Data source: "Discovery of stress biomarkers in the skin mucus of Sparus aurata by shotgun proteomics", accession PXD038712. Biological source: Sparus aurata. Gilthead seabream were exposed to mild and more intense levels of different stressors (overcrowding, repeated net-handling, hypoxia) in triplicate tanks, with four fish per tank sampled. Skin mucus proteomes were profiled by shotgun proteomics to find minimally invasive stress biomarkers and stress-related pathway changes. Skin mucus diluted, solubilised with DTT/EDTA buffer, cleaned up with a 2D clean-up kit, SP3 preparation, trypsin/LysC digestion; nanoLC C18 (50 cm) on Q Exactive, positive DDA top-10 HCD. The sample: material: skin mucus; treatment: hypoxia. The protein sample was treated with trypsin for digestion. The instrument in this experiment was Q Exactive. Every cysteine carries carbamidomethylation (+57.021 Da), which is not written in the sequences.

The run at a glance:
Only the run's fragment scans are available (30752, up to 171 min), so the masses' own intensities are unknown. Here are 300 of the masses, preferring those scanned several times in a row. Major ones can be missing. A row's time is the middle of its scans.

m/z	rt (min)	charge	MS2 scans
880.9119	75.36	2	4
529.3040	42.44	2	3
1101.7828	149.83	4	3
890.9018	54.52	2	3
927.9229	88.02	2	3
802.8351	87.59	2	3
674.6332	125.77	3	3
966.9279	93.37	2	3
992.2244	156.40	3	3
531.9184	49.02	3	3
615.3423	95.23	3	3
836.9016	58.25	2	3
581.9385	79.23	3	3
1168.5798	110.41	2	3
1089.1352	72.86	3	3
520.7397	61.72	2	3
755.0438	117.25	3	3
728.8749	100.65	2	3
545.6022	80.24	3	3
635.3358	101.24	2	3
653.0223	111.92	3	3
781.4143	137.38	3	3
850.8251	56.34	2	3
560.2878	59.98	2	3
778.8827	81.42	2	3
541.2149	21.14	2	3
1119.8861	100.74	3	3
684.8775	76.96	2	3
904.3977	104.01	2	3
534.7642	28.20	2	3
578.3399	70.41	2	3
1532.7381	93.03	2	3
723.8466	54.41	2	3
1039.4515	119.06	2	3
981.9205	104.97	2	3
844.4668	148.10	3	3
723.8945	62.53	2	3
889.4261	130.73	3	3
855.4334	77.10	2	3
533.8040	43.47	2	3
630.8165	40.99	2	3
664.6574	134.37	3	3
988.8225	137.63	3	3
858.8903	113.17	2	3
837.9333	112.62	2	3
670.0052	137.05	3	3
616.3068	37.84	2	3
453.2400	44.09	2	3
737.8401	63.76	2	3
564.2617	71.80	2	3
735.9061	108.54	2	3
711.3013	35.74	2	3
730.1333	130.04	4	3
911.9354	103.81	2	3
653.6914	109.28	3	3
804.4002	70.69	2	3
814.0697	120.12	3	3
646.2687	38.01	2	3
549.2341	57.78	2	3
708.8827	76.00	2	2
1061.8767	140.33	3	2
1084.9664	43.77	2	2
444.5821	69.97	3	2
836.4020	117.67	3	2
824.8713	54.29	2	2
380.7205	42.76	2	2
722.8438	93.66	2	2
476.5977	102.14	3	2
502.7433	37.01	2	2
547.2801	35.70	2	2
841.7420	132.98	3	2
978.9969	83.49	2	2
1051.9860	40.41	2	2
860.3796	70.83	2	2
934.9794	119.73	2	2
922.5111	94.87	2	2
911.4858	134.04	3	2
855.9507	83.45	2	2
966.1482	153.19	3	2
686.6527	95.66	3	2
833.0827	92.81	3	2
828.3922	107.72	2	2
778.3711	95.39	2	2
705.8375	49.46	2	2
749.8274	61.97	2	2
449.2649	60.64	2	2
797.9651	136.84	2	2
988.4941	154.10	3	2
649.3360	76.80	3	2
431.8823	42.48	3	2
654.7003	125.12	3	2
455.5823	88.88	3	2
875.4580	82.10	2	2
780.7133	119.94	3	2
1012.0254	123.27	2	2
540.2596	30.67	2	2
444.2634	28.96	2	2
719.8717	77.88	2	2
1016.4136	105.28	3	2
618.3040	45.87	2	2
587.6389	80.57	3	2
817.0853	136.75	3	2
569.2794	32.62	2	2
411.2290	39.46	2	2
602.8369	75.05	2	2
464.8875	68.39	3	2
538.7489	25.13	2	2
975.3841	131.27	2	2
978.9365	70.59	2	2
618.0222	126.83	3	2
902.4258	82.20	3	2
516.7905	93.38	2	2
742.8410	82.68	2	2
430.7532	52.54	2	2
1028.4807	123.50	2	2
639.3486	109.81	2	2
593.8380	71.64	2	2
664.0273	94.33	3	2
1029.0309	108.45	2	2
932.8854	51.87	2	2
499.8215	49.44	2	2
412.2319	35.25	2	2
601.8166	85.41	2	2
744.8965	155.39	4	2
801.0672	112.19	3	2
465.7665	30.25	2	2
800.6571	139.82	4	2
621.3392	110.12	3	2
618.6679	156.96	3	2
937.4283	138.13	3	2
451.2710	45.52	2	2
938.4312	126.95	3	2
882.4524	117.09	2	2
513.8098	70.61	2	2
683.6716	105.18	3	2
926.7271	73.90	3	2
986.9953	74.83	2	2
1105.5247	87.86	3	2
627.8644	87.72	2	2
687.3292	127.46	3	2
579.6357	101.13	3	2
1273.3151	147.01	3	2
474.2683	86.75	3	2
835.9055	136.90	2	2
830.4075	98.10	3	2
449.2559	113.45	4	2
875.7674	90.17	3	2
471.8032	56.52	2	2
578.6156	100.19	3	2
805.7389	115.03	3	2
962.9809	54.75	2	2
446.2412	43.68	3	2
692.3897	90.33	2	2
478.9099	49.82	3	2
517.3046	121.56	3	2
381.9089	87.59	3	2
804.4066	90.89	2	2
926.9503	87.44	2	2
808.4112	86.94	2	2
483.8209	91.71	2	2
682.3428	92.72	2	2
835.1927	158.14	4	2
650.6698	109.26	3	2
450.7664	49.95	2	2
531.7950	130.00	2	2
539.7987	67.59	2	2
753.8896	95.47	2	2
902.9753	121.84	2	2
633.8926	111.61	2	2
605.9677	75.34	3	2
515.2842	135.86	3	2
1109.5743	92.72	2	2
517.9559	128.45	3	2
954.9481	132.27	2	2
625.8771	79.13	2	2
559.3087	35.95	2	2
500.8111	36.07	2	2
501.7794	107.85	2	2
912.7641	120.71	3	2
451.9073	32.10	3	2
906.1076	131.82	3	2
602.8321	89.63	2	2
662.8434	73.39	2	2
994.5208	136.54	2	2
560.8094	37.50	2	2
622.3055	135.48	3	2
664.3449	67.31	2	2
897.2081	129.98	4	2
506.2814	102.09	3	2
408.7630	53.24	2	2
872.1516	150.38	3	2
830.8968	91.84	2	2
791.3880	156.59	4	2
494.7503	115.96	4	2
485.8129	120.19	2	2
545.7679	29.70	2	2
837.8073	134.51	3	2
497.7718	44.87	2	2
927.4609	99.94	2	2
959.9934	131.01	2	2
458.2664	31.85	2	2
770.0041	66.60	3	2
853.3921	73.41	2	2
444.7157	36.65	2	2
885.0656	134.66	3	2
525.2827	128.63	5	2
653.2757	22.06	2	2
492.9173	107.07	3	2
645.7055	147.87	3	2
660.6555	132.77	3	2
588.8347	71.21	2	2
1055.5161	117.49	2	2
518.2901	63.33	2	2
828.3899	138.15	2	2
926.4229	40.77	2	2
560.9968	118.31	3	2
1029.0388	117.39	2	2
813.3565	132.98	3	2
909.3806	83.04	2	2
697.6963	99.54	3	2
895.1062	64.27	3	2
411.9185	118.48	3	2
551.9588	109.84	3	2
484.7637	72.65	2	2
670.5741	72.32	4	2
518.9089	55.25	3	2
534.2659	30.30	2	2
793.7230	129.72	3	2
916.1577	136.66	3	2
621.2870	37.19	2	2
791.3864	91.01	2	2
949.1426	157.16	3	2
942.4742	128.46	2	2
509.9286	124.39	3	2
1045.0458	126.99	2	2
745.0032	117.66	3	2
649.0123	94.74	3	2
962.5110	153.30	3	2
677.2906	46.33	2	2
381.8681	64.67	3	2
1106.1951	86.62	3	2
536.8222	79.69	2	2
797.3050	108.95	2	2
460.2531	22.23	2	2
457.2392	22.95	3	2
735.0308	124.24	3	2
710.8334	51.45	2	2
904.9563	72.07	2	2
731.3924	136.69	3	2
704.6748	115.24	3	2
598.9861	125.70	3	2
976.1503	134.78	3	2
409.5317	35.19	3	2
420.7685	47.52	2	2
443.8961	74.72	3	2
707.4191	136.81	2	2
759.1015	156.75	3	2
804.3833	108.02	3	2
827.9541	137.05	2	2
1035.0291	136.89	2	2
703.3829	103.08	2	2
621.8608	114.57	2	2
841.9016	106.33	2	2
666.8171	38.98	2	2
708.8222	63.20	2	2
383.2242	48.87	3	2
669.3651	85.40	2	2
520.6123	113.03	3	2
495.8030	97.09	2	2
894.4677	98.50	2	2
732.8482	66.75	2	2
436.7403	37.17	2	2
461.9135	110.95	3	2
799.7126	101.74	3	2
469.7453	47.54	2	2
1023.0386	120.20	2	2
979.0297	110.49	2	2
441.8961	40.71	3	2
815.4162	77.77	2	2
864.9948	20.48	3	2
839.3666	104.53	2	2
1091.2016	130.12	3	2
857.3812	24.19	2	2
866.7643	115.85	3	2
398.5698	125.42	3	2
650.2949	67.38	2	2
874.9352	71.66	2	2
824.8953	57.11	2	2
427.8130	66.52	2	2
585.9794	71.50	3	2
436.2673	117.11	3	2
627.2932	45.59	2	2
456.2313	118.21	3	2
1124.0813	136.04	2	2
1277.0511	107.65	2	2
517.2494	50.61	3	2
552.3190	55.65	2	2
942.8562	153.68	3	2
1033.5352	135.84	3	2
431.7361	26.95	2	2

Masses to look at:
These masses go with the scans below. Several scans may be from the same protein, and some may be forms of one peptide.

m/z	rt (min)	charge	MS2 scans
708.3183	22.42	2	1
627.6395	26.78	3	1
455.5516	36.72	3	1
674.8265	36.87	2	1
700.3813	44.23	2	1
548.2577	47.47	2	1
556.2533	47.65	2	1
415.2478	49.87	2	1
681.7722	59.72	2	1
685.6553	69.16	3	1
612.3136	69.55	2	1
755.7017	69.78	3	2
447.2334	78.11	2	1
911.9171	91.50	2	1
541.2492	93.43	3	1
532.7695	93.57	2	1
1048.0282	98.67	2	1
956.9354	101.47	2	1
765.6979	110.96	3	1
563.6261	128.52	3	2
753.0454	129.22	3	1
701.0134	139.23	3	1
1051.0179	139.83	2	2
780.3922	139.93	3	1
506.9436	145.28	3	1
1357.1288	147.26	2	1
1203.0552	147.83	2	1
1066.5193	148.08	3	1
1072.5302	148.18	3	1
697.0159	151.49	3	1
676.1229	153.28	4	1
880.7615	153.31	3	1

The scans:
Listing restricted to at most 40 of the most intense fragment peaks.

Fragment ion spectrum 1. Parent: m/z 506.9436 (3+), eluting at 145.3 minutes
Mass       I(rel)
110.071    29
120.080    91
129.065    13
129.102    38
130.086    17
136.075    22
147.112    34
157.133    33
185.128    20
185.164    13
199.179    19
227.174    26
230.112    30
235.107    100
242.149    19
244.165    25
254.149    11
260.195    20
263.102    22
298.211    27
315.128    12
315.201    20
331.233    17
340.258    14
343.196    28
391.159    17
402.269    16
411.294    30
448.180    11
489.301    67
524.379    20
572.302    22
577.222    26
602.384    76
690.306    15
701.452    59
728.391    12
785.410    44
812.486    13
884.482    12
What each peak is: 120.080 imm. F; 129.102 y1-18; 130.086 y1-17; 147.112 y1; 157.133 int(AI-28); 185.128 int(AI); 230.112 int(SAA); 235.107 a2; 242.149 int(LQ); 260.195 y2; 263.102 b2; 315.128 int(QGE); 331.233 y3; 343.196 int(LSAA); 391.159 b3; 402.269 y4; 448.180 b4; 489.301 y5; 577.222 b5; 602.384 y6; 690.306 b6; 701.452 y7; 812.486 y8-17
Leading candidate: DFQGELQVLSAAIK, probability 99%
From: Arachidonate 12-lipoxygenase, 12R-type-like (LOC115592157, A0A671WZH0)

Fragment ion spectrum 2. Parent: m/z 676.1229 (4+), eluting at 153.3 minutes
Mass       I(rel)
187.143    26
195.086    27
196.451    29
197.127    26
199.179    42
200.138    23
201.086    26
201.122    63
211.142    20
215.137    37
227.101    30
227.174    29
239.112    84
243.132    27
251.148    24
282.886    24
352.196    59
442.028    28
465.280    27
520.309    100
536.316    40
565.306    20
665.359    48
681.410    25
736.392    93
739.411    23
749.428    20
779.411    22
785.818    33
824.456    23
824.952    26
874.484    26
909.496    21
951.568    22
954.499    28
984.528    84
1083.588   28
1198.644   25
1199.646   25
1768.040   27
What each peak is: 197.127 int(VP); 199.179 int(LL-28); 201.086 int(AE); 201.122 int(SL); 211.142 int(PL); 227.174 int(LL); 239.112 b2; 251.148 int(HL); 352.196 b3; 465.280 b4; 520.309 y4; 536.316 b5; 665.359 b6; 736.392 b7; 739.411 y6-17; 824.456 y14^2+; 824.952 y14^2+ M+1; 909.496 y16^2+; 954.499 b9; 984.528 y8; 1083.588 y9
Leading candidate: THLLAEAFAVSLLHNVPMVHPLYK isolated at M+1, probability 85%
From: Arachidonate 12-lipoxygenase, 12R-type-like (LOC115592157, A0A671WZH0)

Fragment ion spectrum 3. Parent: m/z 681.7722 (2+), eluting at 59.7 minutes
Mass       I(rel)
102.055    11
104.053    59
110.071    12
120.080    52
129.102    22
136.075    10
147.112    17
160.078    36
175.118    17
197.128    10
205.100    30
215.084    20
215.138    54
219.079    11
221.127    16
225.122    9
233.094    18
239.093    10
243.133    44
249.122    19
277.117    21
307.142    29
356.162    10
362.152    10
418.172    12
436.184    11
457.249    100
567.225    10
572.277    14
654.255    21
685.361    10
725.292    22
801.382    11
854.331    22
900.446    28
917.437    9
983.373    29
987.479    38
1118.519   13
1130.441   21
What each peak is: 102.055 imm. E; 104.053 imm. M; 120.080 imm. F; 129.102 y1-18; 147.112 y1; 205.100 a2; 215.084 b2-18; 219.079 int(SM); 221.127 int(TF-28); 233.094 b2; 249.122 int(TF); 277.117 int(FE); 307.142 y2; 362.152 b3-18; 418.172 y3-18; 436.184 y3; 567.225 y4; 654.255 y5; 725.292 y6; 854.331 y7; 983.373 y8; 1130.441 y9
Leading candidate: MTFEEASMECK, probability 99%
From: Versican core protein (A0A671YAQ8)

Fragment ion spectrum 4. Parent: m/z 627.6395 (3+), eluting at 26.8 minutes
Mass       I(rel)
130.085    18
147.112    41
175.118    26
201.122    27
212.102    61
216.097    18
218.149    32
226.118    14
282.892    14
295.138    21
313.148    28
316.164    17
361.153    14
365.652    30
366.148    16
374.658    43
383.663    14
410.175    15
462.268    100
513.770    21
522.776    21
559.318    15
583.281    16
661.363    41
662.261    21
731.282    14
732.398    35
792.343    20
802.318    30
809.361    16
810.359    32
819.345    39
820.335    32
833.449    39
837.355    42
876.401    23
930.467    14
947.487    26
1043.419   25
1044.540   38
What each peak is: 130.085 y1-17; 147.112 y1; 201.122 y2-17; 212.102 int(PN); 216.097 int(NT); 218.149 y2; 226.118 int(QP); 295.138 int(PNT-18); 313.148 int(PNT); 316.164 int(PFA); 366.148 int(NHN); 374.658 b7-18^2+; 383.663 b7^2+; 410.175 b8-18^2+; 462.268 y4; 513.770 y10-18^2+; 522.776 y10^2+; 583.281 int(PNTAAQ); 661.363 y6; 662.261 b6-17; 732.398 y7; 809.361 a8; 819.345 b8-18; 820.335 b8-17; 833.449 y8; 837.355 b8; 930.467 y9-17; 947.487 y9; 1044.540 y10
Leading candidate: QANHNNSAPNTAAQPFAK, probability 99%
From: Zyxin (zyx, A0A671WFN3)

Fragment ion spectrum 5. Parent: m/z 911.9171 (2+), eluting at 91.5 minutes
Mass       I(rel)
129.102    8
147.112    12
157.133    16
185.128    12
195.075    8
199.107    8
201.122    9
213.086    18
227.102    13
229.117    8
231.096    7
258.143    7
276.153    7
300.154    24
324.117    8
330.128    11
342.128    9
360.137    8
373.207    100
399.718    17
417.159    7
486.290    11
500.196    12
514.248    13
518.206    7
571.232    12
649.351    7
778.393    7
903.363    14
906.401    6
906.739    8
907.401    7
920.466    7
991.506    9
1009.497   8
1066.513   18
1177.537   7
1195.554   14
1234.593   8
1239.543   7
What each peak is: none made
Leading candidate: no confident match
Several fragments fit a peptide of similar m/z: AIDVDIEGPDVDIEGHK (2+, m/z 911.45): 147.112 y1; 185.128 b2; 300.154 b3; 514.248 b5; 1009.497 y9; 1066.513 y10; 1195.554 y11

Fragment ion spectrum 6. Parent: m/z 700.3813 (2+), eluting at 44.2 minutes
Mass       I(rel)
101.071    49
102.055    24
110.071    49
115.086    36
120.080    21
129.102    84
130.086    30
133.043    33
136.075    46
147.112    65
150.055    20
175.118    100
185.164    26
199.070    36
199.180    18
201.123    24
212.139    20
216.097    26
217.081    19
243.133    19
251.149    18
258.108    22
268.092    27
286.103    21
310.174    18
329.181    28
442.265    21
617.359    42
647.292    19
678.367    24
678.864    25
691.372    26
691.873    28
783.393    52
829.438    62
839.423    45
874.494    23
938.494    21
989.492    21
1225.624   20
What each peak is: 102.055 imm. E; 175.118 y1; 617.359 y5; 691.372 prec-18^2+; 691.873 prec-17^2+; 783.393 b7; 829.438 y7; 1225.624 b11
Leading candidate: ATLERPDVITER, probability 90%
From: X-ray repair cross-complementing protein 5 (XRCC5, A0A671Z2U8)

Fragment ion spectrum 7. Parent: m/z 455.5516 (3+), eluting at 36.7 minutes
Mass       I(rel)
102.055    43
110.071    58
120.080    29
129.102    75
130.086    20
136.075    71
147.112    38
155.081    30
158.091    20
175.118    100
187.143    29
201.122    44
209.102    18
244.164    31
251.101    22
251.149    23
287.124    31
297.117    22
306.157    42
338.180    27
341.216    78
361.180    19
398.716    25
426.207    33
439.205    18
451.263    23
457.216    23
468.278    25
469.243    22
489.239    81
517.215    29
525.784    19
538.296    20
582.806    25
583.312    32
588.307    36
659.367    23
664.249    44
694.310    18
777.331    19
What each peak is: 102.055 imm. E; 158.091 y1-17; 175.118 y1; 341.216 int(LVQ); 361.180 y3; 489.239 y4; 517.215 b4; 588.307 y5; 664.249 b5; 777.331 b6
Leading candidate: RAECM[Oxidation]LVQADR, probability 99%
From: Plastin-3 (LOC115568982, A0A671WPF7)

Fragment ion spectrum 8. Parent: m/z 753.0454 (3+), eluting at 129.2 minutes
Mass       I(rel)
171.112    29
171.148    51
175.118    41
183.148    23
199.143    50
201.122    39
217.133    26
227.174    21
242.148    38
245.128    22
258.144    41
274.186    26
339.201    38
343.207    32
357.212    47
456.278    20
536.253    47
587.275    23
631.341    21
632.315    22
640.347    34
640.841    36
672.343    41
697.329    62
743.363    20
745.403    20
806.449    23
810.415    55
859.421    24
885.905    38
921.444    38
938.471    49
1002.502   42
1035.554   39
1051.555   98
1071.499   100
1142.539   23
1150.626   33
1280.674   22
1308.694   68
What each peak is: 175.118 y1; 343.207 y3; 536.253 y10^2+; 587.275 y5; 632.315 b5; 745.403 b6; 859.421 y8; 938.471 y17^2+; 1002.502 b8; 1071.499 y10; 1142.539 y11
Leading candidate: AYFHLLEQIAPDGSKEDAPR, probability 99%
From: Plastin-3 (LOC115568982, A0A671WPF7)

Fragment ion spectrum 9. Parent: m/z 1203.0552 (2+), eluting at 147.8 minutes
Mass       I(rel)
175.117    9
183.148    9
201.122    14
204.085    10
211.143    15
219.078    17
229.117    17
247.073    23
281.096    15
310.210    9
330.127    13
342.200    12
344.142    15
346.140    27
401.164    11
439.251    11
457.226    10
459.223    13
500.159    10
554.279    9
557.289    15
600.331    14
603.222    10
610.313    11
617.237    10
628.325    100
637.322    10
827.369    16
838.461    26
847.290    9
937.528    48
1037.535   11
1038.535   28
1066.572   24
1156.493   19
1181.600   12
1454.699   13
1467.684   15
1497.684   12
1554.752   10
What each peak is: 201.122 int(VE-28); 211.143 b2-17; 219.078 int(DM-28); 229.117 int(VE); 247.073 int(DM); 281.096 y2; 310.210 int(PLV); 330.127 int(EEA); 342.200 int(LVE); 344.142 int(VED); 401.164 int(EEAA); 439.251 int(PLVE); 457.226 int(LVED); 554.279 int(PLVED); 557.289 b5; 600.331 a6; 610.313 b6-18; 628.325 b6; 838.461 b8; 937.528 b9; 1066.572 b10; 1181.600 b11; 1454.699 b14
Leading candidate: KVEEAAPLVEDTGDVDDLLDMM, probability 90%
From: X-ray repair cross-complementing protein 5 (XRCC5, A0A671Z2U8)

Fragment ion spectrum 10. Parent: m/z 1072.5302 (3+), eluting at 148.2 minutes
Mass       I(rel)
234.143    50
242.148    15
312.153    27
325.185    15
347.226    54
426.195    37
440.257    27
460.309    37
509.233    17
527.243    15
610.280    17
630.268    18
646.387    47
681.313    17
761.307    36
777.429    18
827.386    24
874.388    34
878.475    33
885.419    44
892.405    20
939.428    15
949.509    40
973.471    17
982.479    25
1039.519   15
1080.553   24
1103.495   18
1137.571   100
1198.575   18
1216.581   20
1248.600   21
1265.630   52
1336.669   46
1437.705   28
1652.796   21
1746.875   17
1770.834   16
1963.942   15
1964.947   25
What each peak is: 234.143 y2; 242.148 int(LQ); 347.226 y3; 460.309 y4; 630.268 b7-18; 646.387 y5; 761.307 b8-18; 777.429 y6; 874.388 b9-18; 878.475 y7; 892.405 b9; 949.509 y8; 1080.553 y9; 1103.495 b11-18; 1137.571 y10; 1216.581 b12-18; 1248.600 y11-17; 1265.630 y11; 1336.669 y12; 1437.705 y13; 1652.796 y15
Leading candidate: GTTSEATMLQTLP[Oxidation]DVNTTAQGMATMWLLSK isolated at M+2, probability 90%
From: Arachidonate 12-lipoxygenase, 12R-type-like (LOC115592157, A0A671WZH0)

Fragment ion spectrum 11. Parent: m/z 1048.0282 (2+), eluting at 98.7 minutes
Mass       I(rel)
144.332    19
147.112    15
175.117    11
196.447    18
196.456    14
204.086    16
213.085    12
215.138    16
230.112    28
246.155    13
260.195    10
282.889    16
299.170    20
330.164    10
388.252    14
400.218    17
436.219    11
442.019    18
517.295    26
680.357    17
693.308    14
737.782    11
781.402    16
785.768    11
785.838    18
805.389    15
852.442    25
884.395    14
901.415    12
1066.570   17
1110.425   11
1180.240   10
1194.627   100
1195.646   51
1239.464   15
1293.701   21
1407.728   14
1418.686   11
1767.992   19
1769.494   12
What each peak is: 147.112 y1; 215.138 int(TI); 230.112 int(QT); 260.195 y2; 299.170 b3; 388.252 y3; 400.218 b4; 517.295 y4; 680.357 y5; 781.402 y6; 852.442 y7; 884.395 b8-17; 901.415 b8; 1066.570 y9; 1194.627 y11; 1293.701 y12; 1407.728 y13
Leading candidate: AVQTCQNVGATIATYEQLK, probability 99%
From: Versican core protein (A0A671YAQ8)

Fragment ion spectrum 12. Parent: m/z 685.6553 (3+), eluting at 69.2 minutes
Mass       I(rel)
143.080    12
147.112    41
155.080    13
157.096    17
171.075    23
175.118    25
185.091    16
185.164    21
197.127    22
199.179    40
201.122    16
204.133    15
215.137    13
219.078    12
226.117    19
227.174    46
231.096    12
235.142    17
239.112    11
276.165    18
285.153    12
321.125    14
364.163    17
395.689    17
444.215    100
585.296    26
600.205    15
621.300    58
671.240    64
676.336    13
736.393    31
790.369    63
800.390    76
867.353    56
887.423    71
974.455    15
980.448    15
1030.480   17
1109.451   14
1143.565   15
What each peak is: 147.112 y1; 157.096 int(SP-28); 185.091 int(SP); 197.127 int(PV); 204.133 y2; 215.137 int(IT); 219.078 a2; 231.096 int(TE); 239.112 int(TH); 364.163 y3; 395.689 y7^2+; 444.215 y8^2+; 600.205 b5; 671.240 b6; 790.369 y7; 867.353 b8; 887.423 y8; 974.455 y9; 980.448 b9
Leading candidate: DMDTHAPVITSPPTEVCGK, probability 99%
From: Zyxin (zyx, A0A671WFN3)

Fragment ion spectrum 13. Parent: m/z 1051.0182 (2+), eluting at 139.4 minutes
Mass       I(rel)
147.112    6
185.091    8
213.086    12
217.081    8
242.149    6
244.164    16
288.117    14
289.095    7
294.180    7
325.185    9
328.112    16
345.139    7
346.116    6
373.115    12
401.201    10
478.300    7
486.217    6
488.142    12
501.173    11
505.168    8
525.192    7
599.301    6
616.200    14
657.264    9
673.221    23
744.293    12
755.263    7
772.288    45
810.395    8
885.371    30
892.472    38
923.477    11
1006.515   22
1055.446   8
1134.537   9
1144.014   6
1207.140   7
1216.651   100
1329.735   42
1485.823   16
What each peak is: 147.112 y1; 185.091 a2; 213.086 b2; 289.095 int(CQ); 294.180 y2; 325.185 int(PIN); 328.112 b3; 346.116 int(CQG); 373.115 int(PDC); 478.300 y4; 486.217 int(PSTEA); 488.142 b4; 501.173 int(PDCQ); 599.301 int(PSTEAL); 616.200 b5; 657.264 int(PDCQGV); 673.221 b6; 744.293 a7; 755.263 b7-17; 772.288 b7; 885.371 b8; 892.472 y8; 1006.515 y9; 1216.651 y11; 1329.735 y12; 1485.823 y14
Leading candidate: DPDCQGVLPINPSTEALFK, probability 99%
From: Plastin-3 (LOC115568982, A0A671WPF7)

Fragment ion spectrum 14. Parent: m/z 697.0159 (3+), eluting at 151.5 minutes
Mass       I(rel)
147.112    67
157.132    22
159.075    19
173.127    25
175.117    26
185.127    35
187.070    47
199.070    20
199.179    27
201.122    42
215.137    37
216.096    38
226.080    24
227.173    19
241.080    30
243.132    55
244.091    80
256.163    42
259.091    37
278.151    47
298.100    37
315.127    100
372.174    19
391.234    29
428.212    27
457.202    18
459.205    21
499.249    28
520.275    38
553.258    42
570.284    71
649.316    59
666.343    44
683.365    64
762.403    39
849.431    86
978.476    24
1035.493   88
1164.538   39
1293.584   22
What each peak is: 147.112 y1; 157.132 int(AI-28); 159.075 int(EG-28); 173.127 int(SL-28); 185.127 int(AI); 187.070 int(EG); 199.179 int(LL-28); 201.122 int(SL); 215.137 int(LE-28); 216.096 a2; 226.080 b2-18; 227.173 int(LL); 241.080 int(EE-18); 243.132 int(LE); 244.091 b2; 256.163 int(AIA); 259.091 int(EE); 278.151 y2; 298.100 b3-17; 315.127 b3; 372.174 int(LEE); 391.234 y3; 428.212 b4; 459.205 int(ESLE); 499.249 b5; 520.275 y4; 553.258 b6-17; 570.284 b6; 649.316 y5; 666.343 b7-17; 683.365 b7; 762.403 y6; 849.431 y7; 978.476 y8; 1035.493 y9; 1164.538 y10; 1293.584 y11
Leading candidate: NEAIAALLEEGESLEELMK, probability 99%
From: Plastin-3 (LOC115568982, A0A671WPF7)

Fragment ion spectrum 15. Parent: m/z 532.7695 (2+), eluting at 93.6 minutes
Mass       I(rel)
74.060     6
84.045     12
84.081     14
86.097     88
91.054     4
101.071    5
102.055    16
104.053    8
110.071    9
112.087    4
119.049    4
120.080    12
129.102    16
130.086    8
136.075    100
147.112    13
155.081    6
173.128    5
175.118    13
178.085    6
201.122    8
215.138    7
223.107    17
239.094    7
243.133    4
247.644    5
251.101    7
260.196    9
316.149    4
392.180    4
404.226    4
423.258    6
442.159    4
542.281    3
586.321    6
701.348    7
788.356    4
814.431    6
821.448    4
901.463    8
What each peak is: 84.081 imm. K-17; 86.097 imm. L/I; 129.102 y1-18; 130.086 y1-17; 136.075 imm. Y; 147.112 y1; 173.128 int(SL-28); 201.122 int(SL); 223.107 a2; 251.101 b2; 260.196 y2; 316.149 int(SLD); 392.180 int(LDY); 423.258 y3; 442.159 int(DYY); 586.321 y4; 701.348 y5; 814.431 y6; 901.463 y7
Leading candidate: YSLDYYLK, probability 99%
From: Pyruvate carboxylase (PC, A0A671YZ76)

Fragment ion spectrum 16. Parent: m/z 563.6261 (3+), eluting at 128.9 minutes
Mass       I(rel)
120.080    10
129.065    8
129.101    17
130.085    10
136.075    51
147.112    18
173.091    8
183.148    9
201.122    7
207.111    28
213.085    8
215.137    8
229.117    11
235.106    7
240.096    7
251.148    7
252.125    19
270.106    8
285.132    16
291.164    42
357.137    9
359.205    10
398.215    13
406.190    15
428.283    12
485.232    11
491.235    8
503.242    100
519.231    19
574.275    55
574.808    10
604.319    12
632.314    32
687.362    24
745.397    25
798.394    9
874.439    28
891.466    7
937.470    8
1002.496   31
Against scan 8, this peptide measures about 568.26 Da lighter. Recurring here: that scan's b5, b6 and b8. Shifted by that mass, divided by the ion's charge: scan 8's y8 to 291.164 (y3 here), y10 to 503.242 (y5 here), y10^2+ to 252.125 (y5^2+ here), y11 to 574.275 (y6 here).
What each peak is: 120.080 imm. F; 129.101 y1-18; 130.085 y1-17; 136.075 imm. Y; 147.112 y1; 207.111 a2; 213.085 int(PD); 235.106 b2; 251.148 int(HL); 252.125 y5^2+; 270.106 int(PDG); 285.132 int(FH); 291.164 y3; 357.137 int(PDGS); 398.215 int(FHL); 406.190 y4; 485.232 y5-18; 491.235 a4; 503.242 y5; 519.231 b4; 574.275 y6; 604.319 a5; 632.314 b5; 687.362 y7; 745.397 b6; 798.394 y8-17; 874.439 b7; 1002.496 b8
Leading candidate: AYFHLLEQIAPDGSK, probability 99%
From: Plastin-3 (LOC115568982, A0A671WPF7)

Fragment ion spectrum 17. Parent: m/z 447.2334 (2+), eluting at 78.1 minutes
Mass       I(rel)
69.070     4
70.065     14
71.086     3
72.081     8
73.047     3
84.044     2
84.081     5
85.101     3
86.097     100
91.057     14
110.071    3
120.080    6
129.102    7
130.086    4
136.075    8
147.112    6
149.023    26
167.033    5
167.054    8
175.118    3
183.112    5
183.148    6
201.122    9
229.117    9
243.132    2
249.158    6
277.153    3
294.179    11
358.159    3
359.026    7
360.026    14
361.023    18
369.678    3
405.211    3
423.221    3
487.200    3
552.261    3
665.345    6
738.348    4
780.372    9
What each peak is: 84.044 imm. E-18; 84.081 imm. K-17; 86.097 imm. L/I; 120.080 imm. F; 129.102 y1-18; 130.086 y1-17; 147.112 y1; 201.122 a2; 229.117 b2; 243.132 int(LE); 277.153 y2-17; 294.179 y2; 358.159 int(DLE); 405.211 y3-18; 423.221 y3; 487.200 int(DLEE); 552.261 y4; 665.345 y5; 780.372 y6
Leading candidate: IDLEEFK, probability 99%
From: Plastin-3 (LOC115568982, A0A671WPF7)

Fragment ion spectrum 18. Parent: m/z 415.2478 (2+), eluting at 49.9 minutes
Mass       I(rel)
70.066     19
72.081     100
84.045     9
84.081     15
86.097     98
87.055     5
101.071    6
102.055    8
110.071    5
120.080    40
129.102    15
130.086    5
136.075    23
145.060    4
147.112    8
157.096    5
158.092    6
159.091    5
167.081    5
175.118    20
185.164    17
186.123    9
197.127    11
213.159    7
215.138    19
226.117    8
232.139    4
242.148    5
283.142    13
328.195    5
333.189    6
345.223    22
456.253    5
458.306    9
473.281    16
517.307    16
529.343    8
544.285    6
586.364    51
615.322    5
What each peak is: 72.081 imm. V; 86.097 imm. L/I; 129.102 int(VG-28); 145.060 b2; 157.096 int(VG); 158.092 y1-17; 175.118 y1; 226.117 b3-18; 232.139 y2; 242.148 int(GAI); 283.142 b4-18; 328.195 y3-17; 345.223 y3; 458.306 y4; 529.343 y5; 586.364 y6
Leading candidate: GSVGAILGR, probability 99%
From: ATP-binding cassette sub-family E member 1 (ABCE1, A0A671TQV9)

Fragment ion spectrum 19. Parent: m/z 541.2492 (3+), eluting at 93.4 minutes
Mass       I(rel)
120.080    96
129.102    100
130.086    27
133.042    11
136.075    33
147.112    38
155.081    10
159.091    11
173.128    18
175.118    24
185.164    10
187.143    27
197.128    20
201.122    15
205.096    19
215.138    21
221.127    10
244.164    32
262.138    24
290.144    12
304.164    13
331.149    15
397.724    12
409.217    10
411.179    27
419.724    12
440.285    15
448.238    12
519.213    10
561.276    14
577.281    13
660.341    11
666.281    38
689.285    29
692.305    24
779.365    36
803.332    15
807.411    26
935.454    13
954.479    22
What each peak is: 120.080 imm. F; 129.102 y1-18; 130.086 y1-17; 133.042 a1; 147.112 y1; 262.138 y2; 411.179 b3; 448.238 y4; 577.281 y5; 689.285 b5; 692.305 y6; 803.332 y7-17
Leading candidate: CLHMFLQDESVDK, probability 99%
From: Sorting nexin 3 (SNX3, A0A671V4H4)

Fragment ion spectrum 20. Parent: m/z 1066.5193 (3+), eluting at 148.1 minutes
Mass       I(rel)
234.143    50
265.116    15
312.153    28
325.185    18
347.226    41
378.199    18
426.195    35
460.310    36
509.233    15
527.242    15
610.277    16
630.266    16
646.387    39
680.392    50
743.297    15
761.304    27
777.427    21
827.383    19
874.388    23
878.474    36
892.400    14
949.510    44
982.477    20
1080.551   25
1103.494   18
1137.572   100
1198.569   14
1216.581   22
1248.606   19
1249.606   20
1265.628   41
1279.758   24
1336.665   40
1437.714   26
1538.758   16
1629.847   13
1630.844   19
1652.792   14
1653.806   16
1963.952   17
What each peak is: 234.143 y2; 312.153 int(PDV); 347.226 y3; 426.195 int(PDVN); 460.310 y4; 527.242 int(PDVNT); 630.266 b7-18; 646.387 y5; 761.304 b8-18; 777.427 y6; 874.388 b9-18; 878.474 y7; 892.400 b9; 949.510 y8; 982.477 y18^2+; 1080.551 y9; 1103.494 b11-18; 1137.572 y10; 1216.581 b12-18; 1248.606 y11-17; 1249.606 y11-17 M+1; 1265.628 y11; 1336.665 y12; 1437.714 y13; 1538.758 y14; 1652.792 y15; 1653.806 y15 M+1; 1963.952 y18
Leading candidate: GTTSEATMLQTLPDVNTTAQGMATMWLLSK, probability 99%
From: Arachidonate 12-lipoxygenase, 12R-type-like (LOC115592157, A0A671WZH0)

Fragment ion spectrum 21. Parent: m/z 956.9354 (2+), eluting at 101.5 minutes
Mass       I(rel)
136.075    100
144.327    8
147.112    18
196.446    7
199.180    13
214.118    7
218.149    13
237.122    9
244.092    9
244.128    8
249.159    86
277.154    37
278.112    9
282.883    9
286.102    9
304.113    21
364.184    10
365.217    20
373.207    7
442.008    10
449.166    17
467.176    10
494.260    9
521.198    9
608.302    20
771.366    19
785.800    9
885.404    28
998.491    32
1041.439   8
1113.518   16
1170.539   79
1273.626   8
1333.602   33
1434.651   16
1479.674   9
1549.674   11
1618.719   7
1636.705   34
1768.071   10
What each peak is: 136.075 imm. Y; 147.112 y1; 218.149 y2; 244.092 int(NE); 249.159 a2; 277.154 b2; 278.112 int(NY); 286.102 int(SDT-18); 304.113 int(SDT); 364.184 b3; 365.217 y3; 467.176 int(YSDT); 494.260 y4; 521.198 int(NYNE); 608.302 y5; 771.366 y6; 885.404 y7; 998.491 y8; 1113.518 y9; 1170.539 y10; 1333.602 y11; 1434.651 y12; 1549.674 y13; 1636.705 y14
Leading candidate: IYSDTYGDINYNEFAK, probability 99%
From: 116 kDa U5 small nuclear ribonucleoprotein component (EFTUD2, A0A671W2B2)

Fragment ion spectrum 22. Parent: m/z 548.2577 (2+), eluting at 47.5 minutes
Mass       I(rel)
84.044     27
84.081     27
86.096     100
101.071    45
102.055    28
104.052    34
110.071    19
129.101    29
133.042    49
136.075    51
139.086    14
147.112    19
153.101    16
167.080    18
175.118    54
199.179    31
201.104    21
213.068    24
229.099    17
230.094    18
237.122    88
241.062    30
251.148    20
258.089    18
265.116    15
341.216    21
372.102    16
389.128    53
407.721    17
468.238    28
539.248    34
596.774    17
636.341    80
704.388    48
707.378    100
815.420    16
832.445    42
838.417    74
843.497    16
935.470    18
What each peak is: 84.044 imm. Q-17; 86.096 imm. L/I; 101.071 imm. Q; 104.052 imm. M; 133.042 a1; 136.075 imm. Y; 175.118 y1; 201.104 int(PM-28); 229.099 int(PM); 230.094 a2; 258.089 b2; 389.128 b3; 468.238 y8^2+; 539.248 prec-18^2+; 636.341 y5; 707.378 y6; 838.417 y7; 935.470 y8
Leading candidate: CPMAGYQIR, probability 99%
From: Plastin-3 (LOC115568982, A0A671WPF7)

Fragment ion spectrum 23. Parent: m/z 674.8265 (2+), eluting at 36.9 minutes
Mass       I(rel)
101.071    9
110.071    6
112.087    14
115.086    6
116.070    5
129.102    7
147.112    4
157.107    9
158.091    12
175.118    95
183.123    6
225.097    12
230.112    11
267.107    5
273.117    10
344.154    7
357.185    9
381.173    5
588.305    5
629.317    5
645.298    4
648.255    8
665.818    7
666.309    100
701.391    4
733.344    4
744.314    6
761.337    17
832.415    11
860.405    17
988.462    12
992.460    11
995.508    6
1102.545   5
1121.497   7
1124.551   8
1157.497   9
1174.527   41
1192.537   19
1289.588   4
Relative to scan 7, the neutral mass is about 15.99 Da lighter. Recurring here: that scan's y1 and y5. Moved by the same mass: scan 7's b5 to 648.255, b6 to 761.337.
What each peak is: 101.071 imm. Q; 112.087 imm. R-17; 157.107 y1-18; 158.091 y1-17; 175.118 y1; 273.117 y2-17; 344.154 y3-17; 357.185 b3; 381.173 b6^2+; 588.305 y5; 648.255 b5; 665.818 prec-18^2+; 666.309 prec-17^2+; 701.391 y6; 733.344 a6; 744.314 b6-17; 761.337 b6; 832.415 a7; 860.405 b7; 988.462 b8; 992.460 y8; 1121.497 y9; 1157.497 b10-17; 1174.527 b10; 1192.537 y10
Leading candidate: RAECMLVQADR, probability 99%
From: Plastin-3 (LOC115568982, A0A671WPF7)

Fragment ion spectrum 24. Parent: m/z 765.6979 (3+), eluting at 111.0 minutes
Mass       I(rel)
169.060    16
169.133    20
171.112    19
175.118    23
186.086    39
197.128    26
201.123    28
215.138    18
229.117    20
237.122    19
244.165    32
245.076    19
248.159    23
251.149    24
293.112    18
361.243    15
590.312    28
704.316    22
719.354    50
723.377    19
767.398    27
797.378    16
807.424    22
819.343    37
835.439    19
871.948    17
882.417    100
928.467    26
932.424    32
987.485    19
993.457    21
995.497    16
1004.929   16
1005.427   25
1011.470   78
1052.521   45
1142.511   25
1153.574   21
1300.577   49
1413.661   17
What each peak is: 171.112 int(GL); 197.128 int(LT-18); 201.123 int(VE-28); 215.138 int(LT); 229.117 int(VE); 245.076 b2; 248.159 y2; 293.112 int(YE); 361.243 y3; 590.312 y5; 719.354 y6; 797.378 b7; 882.417 y7; 993.457 b9-18; 995.497 y8; 1011.470 b9; 1052.521 y9; 1142.511 b10; 1153.574 y10; 1300.577 b12; 1413.661 b13
Leading candidate: EDAPRVEVDMTGLYENDLTK, probability 99%
From: Plastin-3 (LOC115568982, A0A671WPF7)

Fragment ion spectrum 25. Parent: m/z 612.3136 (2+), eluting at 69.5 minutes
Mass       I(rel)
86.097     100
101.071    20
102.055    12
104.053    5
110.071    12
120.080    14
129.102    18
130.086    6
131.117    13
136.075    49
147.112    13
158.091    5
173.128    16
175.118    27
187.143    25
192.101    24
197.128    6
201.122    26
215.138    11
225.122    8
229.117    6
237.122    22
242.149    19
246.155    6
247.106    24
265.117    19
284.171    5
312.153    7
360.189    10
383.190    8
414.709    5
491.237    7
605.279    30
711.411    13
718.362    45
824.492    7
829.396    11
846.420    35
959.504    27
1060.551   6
What each peak is: 86.097 imm. L/I; 101.071 imm. Q; 104.053 imm. M; 136.075 imm. Y; 158.091 y1-17; 175.118 y1; 187.143 int(TL-28); 197.128 int(TL-18); 215.138 int(TL); 237.122 a2; 242.149 int(LQ); 246.155 y2; 247.106 b2-18; 265.117 b2; 360.189 b3-18; 491.237 y4; 605.279 y5; 718.362 y6; 829.396 y7-17; 846.420 y7; 959.504 y8; 1060.551 y9
Leading candidate: YTLQINNMAR, probability 99%
From: Arachidonate 12-lipoxygenase, 12R-type-like (LOC115592157, A0A671WZH0)

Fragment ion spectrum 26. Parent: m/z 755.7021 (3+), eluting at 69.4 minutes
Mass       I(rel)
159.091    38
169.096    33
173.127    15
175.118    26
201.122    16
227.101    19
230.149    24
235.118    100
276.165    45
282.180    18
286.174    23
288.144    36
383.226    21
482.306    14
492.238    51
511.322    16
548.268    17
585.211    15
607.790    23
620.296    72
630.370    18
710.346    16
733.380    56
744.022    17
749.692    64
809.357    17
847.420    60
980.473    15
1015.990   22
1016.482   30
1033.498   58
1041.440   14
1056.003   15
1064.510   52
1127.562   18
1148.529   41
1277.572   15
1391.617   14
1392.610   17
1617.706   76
What each peak is: 159.091 imm. W; 169.096 int(PA); 175.118 y1; 227.101 int(PE); 230.149 int(TK); 235.118 b2; 276.165 y2; 282.180 int(PAL); 286.174 int(ALT); 288.144 b3-18; 383.226 int(PALT); 492.238 y4; 511.322 int(PALTK); 585.211 int(PENED); 607.790 b11-18^2+; 620.296 y5; 630.370 b6-18; 733.380 y6; 749.692 prec-18^3+; 809.357 y13^2+; 847.420 y7; 980.473 y16^2+; 1015.990 y17^2+; 1016.482 y8-17; 1033.498 y8; 1056.003 y18-17^2+; 1064.510 y18^2+; 1148.529 y9; 1277.572 y10; 1391.617 y11; 1392.610 y11 M+1; 1617.706 y13
Leading candidate: HPALTKPENEDWNLQSETR, probability 99%
From: Plastin-3 (LOC115568982, A0A671WPF7)

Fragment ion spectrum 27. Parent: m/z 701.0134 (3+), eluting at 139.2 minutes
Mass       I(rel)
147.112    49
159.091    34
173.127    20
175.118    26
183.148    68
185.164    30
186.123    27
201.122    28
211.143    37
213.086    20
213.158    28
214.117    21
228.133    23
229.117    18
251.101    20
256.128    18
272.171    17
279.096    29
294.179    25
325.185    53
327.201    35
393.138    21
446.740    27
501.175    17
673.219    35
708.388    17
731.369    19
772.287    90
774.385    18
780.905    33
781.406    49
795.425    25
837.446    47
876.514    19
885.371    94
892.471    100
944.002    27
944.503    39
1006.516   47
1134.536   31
Same neutral mass as scan 13, at another charge and at about the same time. Shared peaks include that scan's b2, b6, b7, b8, y1, y2, y8 and y9.
What each peak is: 147.112 y1; 213.086 b2; 294.179 y2; 325.185 int(PIN); 446.740 y8^2+; 501.175 int(PDCQ); 673.219 b6; 708.388 y6; 772.287 b7; 795.425 y7; 885.371 b8; 892.471 y8; 1006.516 y9
Leading candidate: DPDCQGVLPINPSTEALFK, probability 99%
From: Plastin-3 (LOC115568982, A0A671WPF7)

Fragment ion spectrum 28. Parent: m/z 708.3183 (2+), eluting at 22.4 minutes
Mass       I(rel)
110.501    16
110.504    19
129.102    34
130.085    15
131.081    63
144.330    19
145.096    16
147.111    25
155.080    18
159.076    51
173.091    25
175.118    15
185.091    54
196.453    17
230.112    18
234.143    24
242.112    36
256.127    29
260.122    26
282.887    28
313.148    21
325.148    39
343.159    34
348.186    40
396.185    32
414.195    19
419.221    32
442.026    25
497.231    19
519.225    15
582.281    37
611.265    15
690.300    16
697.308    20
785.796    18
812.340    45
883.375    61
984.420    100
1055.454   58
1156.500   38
What each peak is: 129.102 y1-18; 130.085 y1-17; 131.081 a2; 145.096 int(AT-28); 147.111 y1; 155.080 int(AT-18); 159.076 b2; 173.091 int(AT); 234.143 y2; 242.112 b3-18; 260.122 b3; 343.159 b4-18; 348.186 y3; 414.195 b5-18; 419.221 y4; 519.225 y10-18^2+; 582.281 y5; 697.308 y6; 812.340 y7; 883.375 y8; 984.420 y9; 1055.454 y10; 1156.500 y11
Leading candidate: SATTATADDYANSK, probability 99%
From: Target of EGR1 protein 1 (TOE1, A0A671X0J4)

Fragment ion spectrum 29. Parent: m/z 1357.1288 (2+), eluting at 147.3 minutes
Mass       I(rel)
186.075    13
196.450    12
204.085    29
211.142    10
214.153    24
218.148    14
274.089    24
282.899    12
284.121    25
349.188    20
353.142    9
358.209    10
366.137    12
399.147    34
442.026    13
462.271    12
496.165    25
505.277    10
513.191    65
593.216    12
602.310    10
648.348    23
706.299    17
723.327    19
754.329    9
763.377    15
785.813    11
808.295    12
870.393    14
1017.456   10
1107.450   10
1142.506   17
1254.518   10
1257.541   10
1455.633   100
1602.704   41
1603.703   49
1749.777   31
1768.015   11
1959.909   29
What each peak is: 211.142 int(IP); 214.153 a2; 218.148 y2; 284.121 int(PAD); 349.188 y3; 358.209 int(PIF); 399.147 int(PADD); 462.271 y4; 505.277 int(PIFF); 513.191 int(PADDN); 648.348 y5; 754.329 b7; 763.377 y6; 1142.506 y9; 1257.541 y10; 1455.633 y12; 1602.704 y13; 1603.703 y13 M+1; 1749.777 y14; 1959.909 y16
Leading candidate: QIPADDNPIFFPTDSEYDWLMAK, probability 99%
From: Arachidonate 12-lipoxygenase, 12R-type-like (LOC115592157, A0A671WZH0)

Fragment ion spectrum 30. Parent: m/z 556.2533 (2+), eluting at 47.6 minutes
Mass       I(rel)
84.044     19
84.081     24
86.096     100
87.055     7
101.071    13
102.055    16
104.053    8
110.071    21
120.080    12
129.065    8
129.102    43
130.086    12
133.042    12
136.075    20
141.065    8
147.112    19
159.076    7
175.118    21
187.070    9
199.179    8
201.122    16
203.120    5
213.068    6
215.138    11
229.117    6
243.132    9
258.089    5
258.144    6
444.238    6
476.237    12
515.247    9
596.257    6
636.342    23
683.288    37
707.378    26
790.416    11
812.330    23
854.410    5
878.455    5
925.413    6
Against scan 22, this peptide measures about 15.99 Da heavier. The peaks in common include that scan's b2, y1, y5 and y6. Moved by the same mass, divided by the ion's charge: that scan's y7 to 854.410, y8^2+ to 476.237.
What each peak is: 84.044 imm. Q-17; 86.096 imm. L/I; 101.071 imm. Q; 104.053 imm. M; 133.042 a1; 136.075 imm. Y; 175.118 y1; 258.089 b2; 444.238 y8-64^2+; 476.237 y8^2+; 636.342 y5; 707.378 y6; 790.416 y7-64; 854.410 y7
Leading candidate: CPM[Oxidation]AGYQIR, probability 99%
From: Plastin-3 (LOC115568982, A0A671WPF7)

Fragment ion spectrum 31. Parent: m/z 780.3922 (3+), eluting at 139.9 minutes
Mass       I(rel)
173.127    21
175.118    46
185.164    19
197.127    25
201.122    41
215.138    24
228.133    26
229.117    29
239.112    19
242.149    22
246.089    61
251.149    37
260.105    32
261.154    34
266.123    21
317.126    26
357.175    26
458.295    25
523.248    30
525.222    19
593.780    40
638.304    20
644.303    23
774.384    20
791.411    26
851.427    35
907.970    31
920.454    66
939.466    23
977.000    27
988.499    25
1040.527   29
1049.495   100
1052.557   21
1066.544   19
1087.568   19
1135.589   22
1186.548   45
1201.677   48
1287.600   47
What each peak is: 173.127 int(SI-28); 175.118 y1; 197.127 int(LT-18); 201.122 int(SI); 215.138 int(LT); 239.112 int(TH); 251.149 int(HL); 260.105 b2; 266.123 int(GAH); 317.126 b3; 525.222 b5; 593.780 y9^2+; 638.304 b6; 644.303 y10^2+; 774.384 prec-18^3+; 791.411 y6; 851.427 y14^2+; 907.970 y15^2+; 920.454 y7; 939.466 b9; 1040.527 y18^2+; 1049.495 y8; 1052.557 b10; 1135.589 b11-18; 1186.548 y9; 1287.600 y10
Leading candidate: MQGAHLTSIITHEEQQFVNR, probability 99%
From: Versican core protein (A0A671YAQ8)

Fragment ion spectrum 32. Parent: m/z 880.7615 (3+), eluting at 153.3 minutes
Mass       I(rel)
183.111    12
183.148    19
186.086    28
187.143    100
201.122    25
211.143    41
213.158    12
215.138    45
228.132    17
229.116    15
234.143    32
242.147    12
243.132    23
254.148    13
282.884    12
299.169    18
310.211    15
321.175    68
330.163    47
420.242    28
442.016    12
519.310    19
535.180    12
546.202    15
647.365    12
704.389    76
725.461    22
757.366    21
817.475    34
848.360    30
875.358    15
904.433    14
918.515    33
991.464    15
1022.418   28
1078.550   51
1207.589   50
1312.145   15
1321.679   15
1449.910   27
What each peak is: 183.111 int(LS-18); 186.086 int(GQ); 187.143 a2; 201.122 int(LS); 215.138 b2; 228.132 int(QV); 229.116 int(ID); 234.143 y2; 242.147 int(QL); 243.132 int(LE); 299.169 int(LGQ); 321.175 y3; 330.163 b3; 420.242 y4; 519.310 y5; 647.365 y6; 704.389 y7; 817.475 y8; 875.358 b8; 918.515 y9; 1022.418 b9; 1078.550 y10; 1207.589 y11
Leading candidate: TIDLSDDDFLGQLECTLGQVVSSK, probability 99%
From: Copine-3 (CPNE3, A0A671Z1F3)

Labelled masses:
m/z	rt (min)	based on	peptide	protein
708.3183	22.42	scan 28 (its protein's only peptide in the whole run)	SATTATADDYANSK	TOE1 (rests on one peptide)
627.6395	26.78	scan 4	QANHNNSAPNTAAQPFAK	zyx
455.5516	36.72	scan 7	RAECM[Oxidation]LVQADR	Plastin-3 (A0A671WPF7)
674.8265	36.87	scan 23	RAECMLVQADR	Plastin-3 (A0A671WPF7)
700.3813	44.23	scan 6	ATLERPDVITER	XRCC5
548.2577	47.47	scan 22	CPMAGYQIR	Plastin-3 (A0A671WPF7)
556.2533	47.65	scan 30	CPM[Oxidation]AGYQIR	Plastin-3 (A0A671WPF7)
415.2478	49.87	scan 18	GSVGAILGR	ABCE1
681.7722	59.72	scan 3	MTFEEASMECK	Versican core protein (A0A671YAQ8)
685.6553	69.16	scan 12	DMDTHAPVITSPPTEVCGK	zyx
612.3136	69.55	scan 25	YTLQINNMAR	Arachidonate 12-lipoxygenase, 12R-type-like (A0A671WZH0)
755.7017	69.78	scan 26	HPALTKPENEDWNLQSETR	Plastin-3 (A0A671WPF7)
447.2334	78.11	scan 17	IDLEEFK	Plastin-3 (A0A671WPF7)
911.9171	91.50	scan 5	no label	-
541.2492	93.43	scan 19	CLHMFLQDESVDK	SNX3
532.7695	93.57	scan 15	YSLDYYLK	Pyruvate carboxylase (A0A671YZ76)
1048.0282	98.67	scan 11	AVQTCQNVGATIATYEQLK	Versican core protein (A0A671YAQ8)
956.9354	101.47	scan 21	IYSDTYGDINYNEFAK	EFTUD2
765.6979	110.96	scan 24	EDAPRVEVDMTGLYENDLTK	Plastin-3 (A0A671WPF7)
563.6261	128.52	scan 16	AYFHLLEQIAPDGSK	Plastin-3 (A0A671WPF7)
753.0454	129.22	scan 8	AYFHLLEQIAPDGSKEDAPR	Plastin-3 (A0A671WPF7)
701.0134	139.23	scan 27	DPDCQGVLPINPSTEALFK	Plastin-3 (A0A671WPF7)
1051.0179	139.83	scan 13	DPDCQGVLPINPSTEALFK	Plastin-3 (A0A671WPF7)
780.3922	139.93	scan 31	MQGAHLTSIITHEEQQFVNR	Versican core protein (A0A671YAQ8)
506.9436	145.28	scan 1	DFQGELQVLSAAIK	Arachidonate 12-lipoxygenase, 12R-type-like (A0A671WZH0)
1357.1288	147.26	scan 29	QIPADDNPIFFPTDSEYDWLMAK	Arachidonate 12-lipoxygenase, 12R-type-like (A0A671WZH0)
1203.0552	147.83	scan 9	KVEEAAPLVEDTGDVDDLLDMM	XRCC5
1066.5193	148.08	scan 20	GTTSEATMLQTLPDVNTTAQGMATMWLLSK	Arachidonate 12-lipoxygenase, 12R-type-like (A0A671WZH0)
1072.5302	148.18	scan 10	GTTSEATMLQTLP[Oxidation]DVNTTAQGMATMWLLSK isolated at M+2	Arachidonate 12-lipoxygenase, 12R-type-like (A0A671WZH0)
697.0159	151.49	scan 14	NEAIAALLEEGESLEELMK	Plastin-3 (A0A671WPF7)
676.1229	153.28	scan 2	THLLAEAFAVSLLHNVPMVHPLYK isolated at M+1	Arachidonate 12-lipoxygenase, 12R-type-like (A0A671WZH0)
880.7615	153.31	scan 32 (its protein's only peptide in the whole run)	TIDLSDDDFLGQLECTLGQVVSSK	CPNE3 (rests on one peptide)

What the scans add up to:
- Scans 1, 2, 10, 20, 25 and 29: 5 peptides of Arachidonate 12-lipoxygenase, 12R-type-like (LOC115592157, A0A671WZH0). These scans cover residues 329-351, 371-394, 402-411, 577-606 and 633-646 of its 670 residues.
- Scans 3, 11 and 31: 3 peptides of Versican core protein (A0A671YAQ8). These scans cover residues 164-182, 257-267 and 454-473 of its 632 residues.
- Scans 4 and 12: 2 peptides of Zyxin (zyx, A0A671WFN3). These scans cover residues 246-263 and 419-437 of its 626 residues.
- Scans 6 and 9: 2 peptides of X-ray repair cross-complementing protein 5 (XRCC5, A0A671Z2U8). These scans cover residues 507-518 and 704-725 of its 725 residues.
- Scans 7, 8, 13, 14, 16, 17, 22, 23, 24, 26, 27 and 30: 9 peptides of Plastin-3 (LOC115568982, A0A671WPF7). These scans cover residues 28-36, 50-56, 118-136, 226-244, 285-330 and 361-379 of its 612 residues.